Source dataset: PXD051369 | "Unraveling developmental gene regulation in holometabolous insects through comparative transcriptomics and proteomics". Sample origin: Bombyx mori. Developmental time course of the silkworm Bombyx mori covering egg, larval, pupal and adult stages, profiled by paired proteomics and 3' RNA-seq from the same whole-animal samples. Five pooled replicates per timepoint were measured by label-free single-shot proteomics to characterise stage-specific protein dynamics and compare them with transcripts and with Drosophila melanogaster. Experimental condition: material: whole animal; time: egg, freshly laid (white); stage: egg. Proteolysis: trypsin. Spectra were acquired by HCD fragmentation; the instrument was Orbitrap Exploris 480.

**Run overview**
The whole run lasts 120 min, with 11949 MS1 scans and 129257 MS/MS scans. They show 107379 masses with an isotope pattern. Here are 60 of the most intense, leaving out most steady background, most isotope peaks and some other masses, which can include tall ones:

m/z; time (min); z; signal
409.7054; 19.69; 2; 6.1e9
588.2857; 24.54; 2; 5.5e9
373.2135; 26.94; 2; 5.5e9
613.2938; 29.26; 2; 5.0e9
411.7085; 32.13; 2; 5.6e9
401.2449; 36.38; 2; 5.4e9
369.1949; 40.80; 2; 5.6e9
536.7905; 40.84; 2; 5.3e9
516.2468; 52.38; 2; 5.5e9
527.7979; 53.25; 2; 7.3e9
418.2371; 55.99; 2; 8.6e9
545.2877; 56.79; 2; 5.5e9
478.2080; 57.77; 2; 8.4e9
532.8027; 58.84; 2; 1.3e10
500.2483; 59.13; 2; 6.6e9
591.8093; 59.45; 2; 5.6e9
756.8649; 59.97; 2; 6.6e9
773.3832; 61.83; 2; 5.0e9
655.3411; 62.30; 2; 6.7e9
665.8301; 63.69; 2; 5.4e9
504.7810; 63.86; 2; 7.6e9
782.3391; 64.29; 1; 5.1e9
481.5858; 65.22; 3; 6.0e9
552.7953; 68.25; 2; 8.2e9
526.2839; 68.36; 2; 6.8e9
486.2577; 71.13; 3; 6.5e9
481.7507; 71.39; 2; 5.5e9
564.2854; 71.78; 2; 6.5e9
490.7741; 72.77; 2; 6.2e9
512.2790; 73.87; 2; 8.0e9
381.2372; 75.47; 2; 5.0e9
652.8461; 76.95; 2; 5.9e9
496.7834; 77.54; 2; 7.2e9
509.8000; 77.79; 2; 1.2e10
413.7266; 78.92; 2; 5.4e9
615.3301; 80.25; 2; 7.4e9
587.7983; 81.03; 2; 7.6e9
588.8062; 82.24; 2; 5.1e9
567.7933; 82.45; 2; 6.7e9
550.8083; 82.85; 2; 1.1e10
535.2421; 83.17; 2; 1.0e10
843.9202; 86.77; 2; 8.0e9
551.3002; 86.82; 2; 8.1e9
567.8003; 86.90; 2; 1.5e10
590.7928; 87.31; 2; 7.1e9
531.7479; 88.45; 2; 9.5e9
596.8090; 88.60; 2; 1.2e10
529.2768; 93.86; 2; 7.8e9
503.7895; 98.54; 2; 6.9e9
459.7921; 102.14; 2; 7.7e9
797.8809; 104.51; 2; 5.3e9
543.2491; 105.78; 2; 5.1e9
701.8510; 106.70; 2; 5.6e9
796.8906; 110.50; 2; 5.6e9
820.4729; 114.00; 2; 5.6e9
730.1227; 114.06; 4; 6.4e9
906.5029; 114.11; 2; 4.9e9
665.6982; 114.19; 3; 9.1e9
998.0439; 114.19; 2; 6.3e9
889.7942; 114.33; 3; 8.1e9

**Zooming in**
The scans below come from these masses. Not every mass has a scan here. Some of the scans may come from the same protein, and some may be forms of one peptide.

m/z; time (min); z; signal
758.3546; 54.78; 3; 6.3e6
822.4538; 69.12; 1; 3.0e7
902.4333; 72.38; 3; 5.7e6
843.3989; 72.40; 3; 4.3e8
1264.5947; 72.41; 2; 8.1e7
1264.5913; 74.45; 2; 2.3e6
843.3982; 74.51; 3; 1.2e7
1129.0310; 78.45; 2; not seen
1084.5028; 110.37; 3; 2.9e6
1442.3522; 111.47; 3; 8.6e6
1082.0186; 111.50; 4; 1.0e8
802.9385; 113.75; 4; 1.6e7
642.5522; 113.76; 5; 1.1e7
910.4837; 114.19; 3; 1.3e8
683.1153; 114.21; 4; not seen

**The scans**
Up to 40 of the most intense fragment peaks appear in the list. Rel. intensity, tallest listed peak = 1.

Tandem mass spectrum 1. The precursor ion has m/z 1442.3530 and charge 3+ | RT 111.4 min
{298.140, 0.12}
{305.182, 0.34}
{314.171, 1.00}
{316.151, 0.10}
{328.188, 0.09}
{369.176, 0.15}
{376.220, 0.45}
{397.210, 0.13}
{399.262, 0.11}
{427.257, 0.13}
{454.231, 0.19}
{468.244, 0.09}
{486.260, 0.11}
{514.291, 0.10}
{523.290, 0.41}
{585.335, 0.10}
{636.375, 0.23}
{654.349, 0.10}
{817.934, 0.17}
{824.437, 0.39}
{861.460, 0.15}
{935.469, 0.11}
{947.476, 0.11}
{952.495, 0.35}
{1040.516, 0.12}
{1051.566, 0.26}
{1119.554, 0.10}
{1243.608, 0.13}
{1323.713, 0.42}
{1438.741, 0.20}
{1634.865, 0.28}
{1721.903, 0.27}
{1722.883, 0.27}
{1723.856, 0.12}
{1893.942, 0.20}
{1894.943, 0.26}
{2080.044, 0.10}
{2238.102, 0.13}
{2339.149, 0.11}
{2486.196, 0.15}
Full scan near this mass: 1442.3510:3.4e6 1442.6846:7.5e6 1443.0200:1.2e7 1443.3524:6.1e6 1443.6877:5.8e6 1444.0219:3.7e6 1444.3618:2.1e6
Matches:
- VVDLSASFEGSQDQNYVFTGTWGDSPVDSK[Carbamidomethyl]VQGMLFAGTK (0.70)
Assignments: 305.182 [y3], 376.220 [y4], 523.290 [y5], 636.375 [y6], 824.437 [y8], 952.495 [y9], 1051.566 [y10], 1323.713 [y12], 1438.741 [y13], 1634.865 [y15], 817.934 [y15(2+)], 1721.903 [y16], 861.460 [y16(2+)], 1893.942 [y18], 947.476 [y18(2+)], 2080.044 [y19], 1040.516 [y19(2+)], 2238.102 [y21], 1119.554 [y21(2+)], 2339.149 [y22], 2486.196 [y23], 1243.608 [y23(2+)], 314.171 [b3], 427.257 [b4], 514.291 [b5], 935.469 [y9-NH3], 654.349 [b7-H2O], 399.262 [a4], 298.140 [int(DLS-H2O)], 316.151 [int(DLS)], 328.188 [int(VDL)], 1894.943 [y18 13C]

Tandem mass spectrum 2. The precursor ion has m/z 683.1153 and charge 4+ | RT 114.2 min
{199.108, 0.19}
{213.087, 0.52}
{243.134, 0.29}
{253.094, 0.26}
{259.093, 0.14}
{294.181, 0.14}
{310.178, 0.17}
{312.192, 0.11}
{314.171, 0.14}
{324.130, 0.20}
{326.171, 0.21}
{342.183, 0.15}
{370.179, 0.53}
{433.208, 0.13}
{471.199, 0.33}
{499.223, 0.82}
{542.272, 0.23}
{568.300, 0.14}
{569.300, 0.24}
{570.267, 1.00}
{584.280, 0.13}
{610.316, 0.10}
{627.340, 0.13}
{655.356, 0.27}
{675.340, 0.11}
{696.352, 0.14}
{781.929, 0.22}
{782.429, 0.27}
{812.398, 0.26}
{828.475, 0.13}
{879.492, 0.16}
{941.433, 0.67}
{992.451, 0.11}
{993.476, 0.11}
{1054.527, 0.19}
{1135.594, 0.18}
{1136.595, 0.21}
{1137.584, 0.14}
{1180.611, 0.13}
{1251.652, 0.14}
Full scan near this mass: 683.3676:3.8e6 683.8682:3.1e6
Matches:
- HDAFVLEEILPTLAADLK[Carbamidomethyl]ASVEYK (0.65)
- HDAFVLEEILPTLAAD[Carbamidomethyl]LKASVEYK (0.05)
The fragments leave the site open.
Assignments (best match): 310.178 [y2], 696.352 [y6], 1180.611 [y10], 1251.652 [y11], 781.929 [y14(2+)], 253.094 [b2], 324.130 [b3], 471.199 [b4], 570.267 [b5], 342.183 [b6(2+)], 812.398 [b7], 941.433 [b8], 1054.527 [b9], 1137.584 [b21-NH3(2+)], 542.272 [a5], 199.108 [int(PT)], 243.134 [int(LE)], 259.093 [int(EE)], 294.181 [int(LPT-H2O)], 312.192 [int(LPT)], 433.208 [int(DAFV)], 782.429 [y14(2+) 13C]

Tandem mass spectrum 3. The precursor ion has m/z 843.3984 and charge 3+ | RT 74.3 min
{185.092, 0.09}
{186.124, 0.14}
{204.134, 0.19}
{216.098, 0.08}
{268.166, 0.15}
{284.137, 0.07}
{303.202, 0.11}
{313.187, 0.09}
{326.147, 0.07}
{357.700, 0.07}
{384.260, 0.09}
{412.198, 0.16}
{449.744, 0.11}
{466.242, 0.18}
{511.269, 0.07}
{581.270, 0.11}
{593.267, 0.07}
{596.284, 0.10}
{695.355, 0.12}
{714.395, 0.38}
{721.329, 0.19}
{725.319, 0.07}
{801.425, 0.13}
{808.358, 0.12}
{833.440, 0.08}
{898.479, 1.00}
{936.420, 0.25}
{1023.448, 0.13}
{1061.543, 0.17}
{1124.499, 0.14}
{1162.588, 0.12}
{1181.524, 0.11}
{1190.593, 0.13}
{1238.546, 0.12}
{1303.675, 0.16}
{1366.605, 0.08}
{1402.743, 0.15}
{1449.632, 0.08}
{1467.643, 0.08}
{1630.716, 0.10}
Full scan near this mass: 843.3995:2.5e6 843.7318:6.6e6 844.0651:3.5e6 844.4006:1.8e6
Matches:
- DRFSSQSQSTGGQTYPSPWQVGK (0.99)
Assignments: 204.134 [y2], 303.202 [y3], 714.395 [y6], 357.700 [y6(2+)], 801.425 [y7], 898.479 [y8], 449.744 [y8(2+)], 1061.543 [y9], 1162.588 [y10], 593.267 [b5], 721.329 [b6], 808.358 [b7], 936.420 [b8], 1023.448 [b9], 1124.499 [b10], 1181.524 [b11], 1238.546 [b12], 1366.605 [b13], 1467.643 [b14], 1630.716 [b15], 186.124 [y2-H2O], 1449.632 [b14-H2O], 725.319 [b14-H2O(2+)], 185.092 [int(PS)], 216.098 [int(SQ)], 412.198 [int(PWQ)], 511.269 [int(PWQV)], 596.284 [int(PSPWQ)], 695.355 [int(PSPWQV)]

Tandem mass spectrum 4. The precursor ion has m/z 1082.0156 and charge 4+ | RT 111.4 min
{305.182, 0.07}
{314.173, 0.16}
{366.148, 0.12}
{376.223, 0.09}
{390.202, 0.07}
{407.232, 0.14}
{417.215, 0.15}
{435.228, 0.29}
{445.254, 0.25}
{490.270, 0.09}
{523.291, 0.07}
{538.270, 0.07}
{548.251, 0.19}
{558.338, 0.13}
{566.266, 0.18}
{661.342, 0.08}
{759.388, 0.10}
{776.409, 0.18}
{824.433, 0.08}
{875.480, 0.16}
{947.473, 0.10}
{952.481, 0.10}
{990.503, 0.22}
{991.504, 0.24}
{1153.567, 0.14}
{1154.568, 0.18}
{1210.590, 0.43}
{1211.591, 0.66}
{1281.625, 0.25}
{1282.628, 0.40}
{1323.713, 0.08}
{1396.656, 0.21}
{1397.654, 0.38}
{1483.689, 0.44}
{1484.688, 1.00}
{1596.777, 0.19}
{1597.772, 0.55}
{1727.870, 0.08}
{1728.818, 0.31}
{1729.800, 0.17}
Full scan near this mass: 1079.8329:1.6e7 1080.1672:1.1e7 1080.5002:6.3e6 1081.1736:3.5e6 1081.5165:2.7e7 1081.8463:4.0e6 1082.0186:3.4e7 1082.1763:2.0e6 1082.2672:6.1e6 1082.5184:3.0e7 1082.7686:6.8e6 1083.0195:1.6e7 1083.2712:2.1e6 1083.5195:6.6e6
Matches:
- VVDLSASFEGSQDQNYVFTGTWGDSPVDSK[Carbamidomethyl]VQGMLFAGTK (0.30)
- VVDLSASFEGSQDQNYVFTGTWGDSPVDSKVQGM[Carbamidomethyl]LFAGTK (0.05)
The fragments leave the site open.
Assignments (best match): 305.182 [y3], 376.223 [y4], 523.291 [y5], 824.433 [y8], 952.481 [y9], 1323.713 [y12], 947.473 [y18(2+)], 314.173 [b3]

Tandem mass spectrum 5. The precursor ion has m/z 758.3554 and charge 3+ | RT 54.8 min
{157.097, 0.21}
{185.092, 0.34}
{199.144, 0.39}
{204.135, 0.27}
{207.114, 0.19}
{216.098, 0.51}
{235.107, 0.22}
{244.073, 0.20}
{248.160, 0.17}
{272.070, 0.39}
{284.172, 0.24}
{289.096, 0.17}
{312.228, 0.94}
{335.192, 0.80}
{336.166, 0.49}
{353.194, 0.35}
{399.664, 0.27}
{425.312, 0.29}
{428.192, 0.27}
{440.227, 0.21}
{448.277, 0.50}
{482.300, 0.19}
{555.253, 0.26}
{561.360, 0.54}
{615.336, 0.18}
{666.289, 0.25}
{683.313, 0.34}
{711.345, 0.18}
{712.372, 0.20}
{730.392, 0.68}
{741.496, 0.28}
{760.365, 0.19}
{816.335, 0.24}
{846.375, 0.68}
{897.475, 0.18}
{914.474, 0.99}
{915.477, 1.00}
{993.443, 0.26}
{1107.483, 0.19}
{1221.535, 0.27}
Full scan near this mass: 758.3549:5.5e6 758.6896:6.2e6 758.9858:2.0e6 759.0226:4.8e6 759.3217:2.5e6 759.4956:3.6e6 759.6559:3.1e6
Matches:
- FSSQSQSTGGQTYPSPW[Oxidation]QVGK (0.30)
- FSSQSQSTGGQTYPSP[Oxidation]WQVGK (0.05)
The fragments leave the site open.
Assignments (best match): 204.135 [y2], 730.392 [y6], 914.474 [y8], 235.107 [b2], 207.114 [a2], 915.477 [y8 13C]

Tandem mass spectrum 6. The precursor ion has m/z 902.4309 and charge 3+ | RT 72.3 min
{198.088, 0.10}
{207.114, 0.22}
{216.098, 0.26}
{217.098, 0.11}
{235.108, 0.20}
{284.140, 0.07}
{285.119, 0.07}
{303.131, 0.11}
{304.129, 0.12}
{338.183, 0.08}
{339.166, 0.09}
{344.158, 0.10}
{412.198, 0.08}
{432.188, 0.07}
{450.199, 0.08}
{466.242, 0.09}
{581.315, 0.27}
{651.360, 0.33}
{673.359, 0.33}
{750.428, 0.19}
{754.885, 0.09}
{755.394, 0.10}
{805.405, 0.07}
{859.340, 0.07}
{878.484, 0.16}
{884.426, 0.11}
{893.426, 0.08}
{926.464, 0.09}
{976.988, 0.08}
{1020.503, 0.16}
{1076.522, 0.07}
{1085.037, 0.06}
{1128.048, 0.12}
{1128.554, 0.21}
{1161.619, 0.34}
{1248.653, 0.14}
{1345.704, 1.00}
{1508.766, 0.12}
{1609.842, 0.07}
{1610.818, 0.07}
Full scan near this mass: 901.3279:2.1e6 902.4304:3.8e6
Matches:
- FSSQSQSTGGQTYPSPWQVGKQYR with an M+1 precursor (0.98)
Assignments: 338.183 [y2], 466.242 [y3], 651.360 [y5], 750.428 [y6], 878.484 [y7], 1161.619 [y9], 581.315 [y9(2+)], 1248.653 [y10], 1345.704 [y11], 673.359 [y11(2+)], 1508.766 [y12], 754.885 [y12(2+)], 805.405 [y13(2+)], 926.464 [y16(2+)], 976.988 [y17(2+)], 1020.503 [y18(2+)], 1128.048 [y20(2+)], 235.108 [b2], 450.199 [b4], 217.098 [b2-H2O], 304.129 [b3-H2O], 432.188 [b4-H2O], 207.114 [a2], 198.088 [int(SQ-H2O)], 216.098 [int(SQ)], 284.140 [int(PW)], 285.119 [int(SSQ-H2O)], 303.131 [int(SSQ)], 344.158 [int(QSQ)], 412.198 [int(PWQ)], 1128.554 [y20(2+) 13C]

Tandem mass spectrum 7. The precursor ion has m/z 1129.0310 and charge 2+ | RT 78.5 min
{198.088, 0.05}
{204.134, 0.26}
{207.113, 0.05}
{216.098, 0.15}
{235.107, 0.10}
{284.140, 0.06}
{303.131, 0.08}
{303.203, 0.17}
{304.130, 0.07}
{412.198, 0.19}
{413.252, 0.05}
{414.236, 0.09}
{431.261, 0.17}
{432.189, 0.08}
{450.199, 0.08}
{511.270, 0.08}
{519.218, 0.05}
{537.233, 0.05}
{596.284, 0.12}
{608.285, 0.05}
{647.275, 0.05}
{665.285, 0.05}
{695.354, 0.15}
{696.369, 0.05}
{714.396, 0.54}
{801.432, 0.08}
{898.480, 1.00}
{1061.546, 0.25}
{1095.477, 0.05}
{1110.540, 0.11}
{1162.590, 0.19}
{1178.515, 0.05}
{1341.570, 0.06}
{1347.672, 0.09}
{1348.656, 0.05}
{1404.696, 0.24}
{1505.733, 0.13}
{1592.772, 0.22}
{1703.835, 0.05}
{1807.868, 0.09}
Against scan 3, this peptide measures about 271.13 Da lighter. Shared peaks include scan 3's y2, y3, y6, y7, y8, y9 and y10. Moved by the same mass: that scan's b6 to 450.199 (b4 here), b7 to 537.233 (b5 here), b8 to 665.285 (b6 here), b13 to 1095.477 (b11 here).
Matches:
- FSSQSQSTGGQTYPSPWQVGK (0.99)
Assignments: 204.134 [y2], 303.203 [y3], 431.261 [y4], 714.396 [y6], 801.432 [y7], 898.480 [y8], 1061.546 [y9], 1162.590 [y10], 1347.672 [y12], 1404.696 [y13], 1505.733 [y14], 1592.772 [y15], 1807.868 [y17], 235.107 [b2], 450.199 [b4], 537.233 [b5], 665.285 [b6], 1095.477 [b11], 413.252 [y4-H2O], 414.236 [y4-NH3], 304.130 [b3-H2O], 432.189 [b4-H2O], 519.218 [b5-H2O], 647.275 [b6-H2O], 1178.515 [b12-H2O], 1341.570 [b13-H2O], 207.113 [a2], 198.088 [int(SQ-H2O)], 216.098 [int(SQ)], 284.140 [int(PW)], 303.131 [int(SSQ)], 412.198 [int(PWQ)], 511.270 [int(PWQV)], 596.284 [int(PSPWQ)], 695.354 [int(PSPWQV)]

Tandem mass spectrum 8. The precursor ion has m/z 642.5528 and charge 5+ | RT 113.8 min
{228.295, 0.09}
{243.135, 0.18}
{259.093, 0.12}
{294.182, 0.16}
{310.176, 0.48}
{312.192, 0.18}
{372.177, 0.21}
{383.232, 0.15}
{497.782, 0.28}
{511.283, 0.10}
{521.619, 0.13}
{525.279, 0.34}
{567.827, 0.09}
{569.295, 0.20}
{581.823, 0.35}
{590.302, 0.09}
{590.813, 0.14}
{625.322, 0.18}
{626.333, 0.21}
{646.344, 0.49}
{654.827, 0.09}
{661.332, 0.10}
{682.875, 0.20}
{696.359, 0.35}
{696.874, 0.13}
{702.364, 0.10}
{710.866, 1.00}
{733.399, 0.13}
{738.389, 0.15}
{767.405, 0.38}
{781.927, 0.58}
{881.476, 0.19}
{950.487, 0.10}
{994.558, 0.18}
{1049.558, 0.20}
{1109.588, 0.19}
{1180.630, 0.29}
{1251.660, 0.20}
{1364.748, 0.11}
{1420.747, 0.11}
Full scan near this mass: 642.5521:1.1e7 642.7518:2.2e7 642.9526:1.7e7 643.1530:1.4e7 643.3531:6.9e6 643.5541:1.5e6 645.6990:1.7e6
Matches:
- LTHKHDAFVLEEILPTLAADLK[Carbamidomethyl]ASVEYK (0.90)
Assignments: 310.176 [y2], 625.322 [y5], 696.359 [y6], 881.476 [y7], 994.558 [y8], 497.782 [y8(2+)], 1109.588 [y9], 1180.630 [y10], 590.813 [y10(2+)], 1251.660 [y11], 626.333 [y11(2+)], 1364.748 [y12], 682.875 [y12(2+)], 733.399 [y13(2+)], 781.927 [y14(2+)], 521.619 [y14(3+)], 950.487 [b8], 1049.558 [b9], 525.279 [b9(2+)], 581.823 [b10(2+)], 646.344 [b11(2+)], 710.866 [b12(2+)], 767.405 [b13(2+)], 243.135 [int(LE)], 259.093 [int(EE)], 294.182 [int(LPT-H2O)], 312.192 [int(LPT)], 372.177 [int(LEE)], 383.232 [int(PTLA)], 569.295 [int(PTLAAD)]

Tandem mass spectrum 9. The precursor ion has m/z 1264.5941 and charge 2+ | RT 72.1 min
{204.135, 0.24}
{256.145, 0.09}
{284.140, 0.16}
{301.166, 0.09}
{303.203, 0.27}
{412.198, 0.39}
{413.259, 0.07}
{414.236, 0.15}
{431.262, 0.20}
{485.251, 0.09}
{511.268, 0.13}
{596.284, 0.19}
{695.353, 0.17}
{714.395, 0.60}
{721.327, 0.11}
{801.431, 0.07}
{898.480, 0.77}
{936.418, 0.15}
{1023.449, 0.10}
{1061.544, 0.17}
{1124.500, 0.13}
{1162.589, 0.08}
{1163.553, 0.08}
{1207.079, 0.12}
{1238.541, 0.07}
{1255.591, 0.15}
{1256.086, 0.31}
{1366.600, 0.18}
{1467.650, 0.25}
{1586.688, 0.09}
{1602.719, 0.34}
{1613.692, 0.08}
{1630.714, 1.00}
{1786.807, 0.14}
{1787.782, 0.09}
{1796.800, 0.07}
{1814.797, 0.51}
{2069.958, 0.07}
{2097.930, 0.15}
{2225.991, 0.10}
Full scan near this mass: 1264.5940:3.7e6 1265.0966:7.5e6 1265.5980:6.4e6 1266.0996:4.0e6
The same neutral mass as scan 3, in a different charge state, but 2 min earlier. The peaks in common include scan 3's b15, y2, y3, y6, y7, y8, y9 and y10.
Matches:
- DRFSSQSQSTGGQTYPSPWQVGK (0.99)
Assignments: 204.135 [y2], 303.203 [y3], 431.262 [y4], 714.395 [y6], 801.431 [y7], 898.480 [y8], 1061.544 [y9], 1162.589 [y10], 1207.079 [y22(2+)], 721.327 [b6], 936.418 [b8], 1023.449 [b9], 1124.500 [b10], 1238.541 [b12], 1366.600 [b13], 1467.650 [b14], 1630.714 [b15], 1814.797 [b17], 2097.930 [b19], 2225.991 [b20], 414.236 [y4-NH3], 1613.692 [b15-NH3], 1796.800 [b17-H2O], 1602.719 [a15], 1786.807 [a17], 1255.591 [parent-H2O(2+)], 1256.086 [parent-NH3(2+)], 256.145 [int(PW-CO)], 284.140 [int(PW)], 412.198 [int(PWQ)], 511.268 [int(PWQV)], 596.284 [int(PSPWQ)], 695.353 [int(PSPWQV)]

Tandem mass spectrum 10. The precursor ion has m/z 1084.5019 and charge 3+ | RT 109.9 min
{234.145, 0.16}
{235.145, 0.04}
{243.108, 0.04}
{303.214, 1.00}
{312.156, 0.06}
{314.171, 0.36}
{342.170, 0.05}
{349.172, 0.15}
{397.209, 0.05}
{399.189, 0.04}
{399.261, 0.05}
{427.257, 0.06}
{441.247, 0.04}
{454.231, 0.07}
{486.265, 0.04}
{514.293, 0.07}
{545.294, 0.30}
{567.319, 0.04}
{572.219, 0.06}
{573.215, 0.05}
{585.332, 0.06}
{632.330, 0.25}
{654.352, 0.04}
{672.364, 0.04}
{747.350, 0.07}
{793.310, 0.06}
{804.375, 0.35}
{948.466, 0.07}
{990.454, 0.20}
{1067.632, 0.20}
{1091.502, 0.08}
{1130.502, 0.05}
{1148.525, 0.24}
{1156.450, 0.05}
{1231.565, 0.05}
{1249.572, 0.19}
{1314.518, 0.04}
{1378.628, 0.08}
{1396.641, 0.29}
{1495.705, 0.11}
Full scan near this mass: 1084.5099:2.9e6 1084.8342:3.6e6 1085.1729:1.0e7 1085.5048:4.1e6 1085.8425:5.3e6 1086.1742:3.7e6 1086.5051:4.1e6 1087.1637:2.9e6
Matches: not identified

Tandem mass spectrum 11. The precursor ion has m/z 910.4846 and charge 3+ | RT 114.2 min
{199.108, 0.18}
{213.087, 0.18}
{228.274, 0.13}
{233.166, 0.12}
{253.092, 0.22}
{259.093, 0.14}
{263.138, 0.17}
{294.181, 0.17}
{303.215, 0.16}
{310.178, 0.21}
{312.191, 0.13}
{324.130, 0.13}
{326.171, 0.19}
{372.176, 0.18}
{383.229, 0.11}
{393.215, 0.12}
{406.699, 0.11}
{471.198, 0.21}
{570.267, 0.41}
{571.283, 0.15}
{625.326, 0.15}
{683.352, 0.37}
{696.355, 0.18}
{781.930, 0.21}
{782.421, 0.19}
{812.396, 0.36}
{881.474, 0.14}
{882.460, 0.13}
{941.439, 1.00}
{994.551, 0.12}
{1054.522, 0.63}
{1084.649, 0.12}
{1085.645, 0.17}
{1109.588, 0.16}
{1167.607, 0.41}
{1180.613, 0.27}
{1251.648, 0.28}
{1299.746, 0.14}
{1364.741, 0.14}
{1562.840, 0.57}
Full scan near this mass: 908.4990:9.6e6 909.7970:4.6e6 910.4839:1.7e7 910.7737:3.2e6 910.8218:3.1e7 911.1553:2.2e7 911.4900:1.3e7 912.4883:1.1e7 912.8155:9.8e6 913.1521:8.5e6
Against scan 8, this peptide measures about 479.30 Da lighter. Shared peaks include that scan's y6, y7, y8, y9, y10, y11, y12 and y14(2+). Moved by the same mass, divided by the ion's charge: scan 8's b8 to 471.198 (b4 here), b9 to 570.267 (b5 here), b11(2+) to 406.699 (b7(2+) here).
Matches:
- HDAFVLEEILPTLAADLK[Carbamidomethyl]ASVEYK (0.90)
Assignments: 310.178 [y2], 625.326 [y5], 696.355 [y6], 881.474 [y7], 994.551 [y8], 1109.588 [y9], 1180.613 [y10], 1251.648 [y11], 1364.741 [y12], 1562.840 [y14], 781.930 [y14(2+)], 253.092 [b2], 324.130 [b3], 471.198 [b4], 570.267 [b5], 683.352 [b6], 812.396 [b7], 406.699 [b7(2+)], 941.439 [b8], 1054.522 [b9], 1167.607 [b10], 199.108 [int(PT)], 259.093 [int(EE)], 294.181 [int(LPT-H2O)], 312.191 [int(LPT)], 372.176 [int(LEE)], 383.229 [int(PTLA)]

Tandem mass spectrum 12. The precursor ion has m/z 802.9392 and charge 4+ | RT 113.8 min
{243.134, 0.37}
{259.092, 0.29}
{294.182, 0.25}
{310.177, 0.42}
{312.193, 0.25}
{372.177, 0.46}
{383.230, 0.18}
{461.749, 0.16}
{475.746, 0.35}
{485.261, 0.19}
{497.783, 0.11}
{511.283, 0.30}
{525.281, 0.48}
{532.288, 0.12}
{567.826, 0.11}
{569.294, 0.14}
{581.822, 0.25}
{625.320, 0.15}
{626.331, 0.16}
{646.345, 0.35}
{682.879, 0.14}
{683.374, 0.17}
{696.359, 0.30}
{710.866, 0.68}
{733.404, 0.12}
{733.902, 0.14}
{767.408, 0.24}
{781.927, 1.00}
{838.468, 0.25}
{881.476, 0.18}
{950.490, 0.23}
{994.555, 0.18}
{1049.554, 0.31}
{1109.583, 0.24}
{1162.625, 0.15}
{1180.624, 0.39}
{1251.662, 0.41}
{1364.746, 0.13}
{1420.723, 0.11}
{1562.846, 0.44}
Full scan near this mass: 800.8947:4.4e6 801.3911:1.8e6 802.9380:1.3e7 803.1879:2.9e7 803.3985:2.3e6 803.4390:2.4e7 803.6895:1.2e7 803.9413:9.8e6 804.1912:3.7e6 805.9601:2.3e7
The same neutral mass as scan 8, in a different charge state and at about the same time. Recurring here: that scan's y9, y10, y11, y11(2+), y12, y12(2+), y13(2+) and y14(2+).
Matches:
- LTHKHDAFVLEEILPTLAADLK[Carbamidomethyl]ASVEYK (0.90)
Assignments: 310.177 [y2], 625.320 [y5], 696.359 [y6], 881.476 [y7], 994.555 [y8], 497.783 [y8(2+)], 1109.583 [y9], 1180.624 [y10], 1251.662 [y11], 626.331 [y11(2+)], 1364.746 [y12], 682.879 [y12(2+)], 733.404 [y13(2+)], 1562.846 [y14], 781.927 [y14(2+)], 838.468 [y15(2+)], 950.490 [b8], 475.746 [b8(2+)], 1049.554 [b9], 525.281 [b9(2+)], 581.822 [b10(2+)], 646.345 [b11(2+)], 1420.723 [b12], 710.866 [b12(2+)], 767.408 [b13(2+)], 243.134 [int(LE)], 259.092 [int(EE)], 294.182 [int(LPT-H2O)], 312.193 [int(LPT)], 372.177 [int(LEE)], 383.230 [int(PTLA)], 485.261 [int(LEEI)], 569.294 [int(PTLAAD)], 683.374 [y12(2+) 13C], 733.902 [y13(2+) 13C]

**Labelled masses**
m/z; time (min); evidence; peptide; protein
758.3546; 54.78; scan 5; FSSQSQSTGGQTYPSPW[Oxidation]QVGK (only a guess); VG, if the peptide is right
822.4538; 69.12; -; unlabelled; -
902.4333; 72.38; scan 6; FSSQSQSTGGQTYPSPWQVGKQYR with an M+1 precursor; VG
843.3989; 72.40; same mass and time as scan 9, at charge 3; DRFSSQSQSTGGQTYPSPWQVGK; VG
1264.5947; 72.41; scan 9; DRFSSQSQSTGGQTYPSPWQVGK; VG
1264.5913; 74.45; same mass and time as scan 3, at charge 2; DRFSSQSQSTGGQTYPSPWQVGK; VG
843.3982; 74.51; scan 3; DRFSSQSQSTGGQTYPSPWQVGK; VG
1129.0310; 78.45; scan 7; FSSQSQSTGGQTYPSPWQVGK; VG
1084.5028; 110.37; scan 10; unlabelled; -
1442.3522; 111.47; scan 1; VVDLSASFEGSQDQNYVFTGTWGDSPVDSK[Carbamidomethyl]VQGMLFAGTK (uncertain); a variant or close relative of VG, if the peptide is right
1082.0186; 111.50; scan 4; VVDLSASFEGSQDQNYVFTGTWGDSPVDSK[Carbamidomethyl]VQGMLFAGTK (only a guess); a variant or close relative of VG, if the peptide is right
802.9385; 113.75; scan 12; LTHKHDAFVLEEILPTLAADLK[Carbamidomethyl]ASVEYK; a variant or close relative of VG
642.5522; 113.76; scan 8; LTHKHDAFVLEEILPTLAADLK[Carbamidomethyl]ASVEYK; a variant or close relative of VG
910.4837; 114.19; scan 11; HDAFVLEEILPTLAADLK[Carbamidomethyl]ASVEYK; a variant or close relative of VG
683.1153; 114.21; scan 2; HDAFVLEEILPTLAADLK[Carbamidomethyl]ASVEYK (uncertain); a variant or close relative of VG, if the peptide is right

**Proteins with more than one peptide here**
- Scans 3, 6, 7, 8, 9, 11 and 12: 5 peptides of Vitellogenin (VG, Q27309) or of its close relatives. Scans 1, 2, 4 and 5 may belong here too.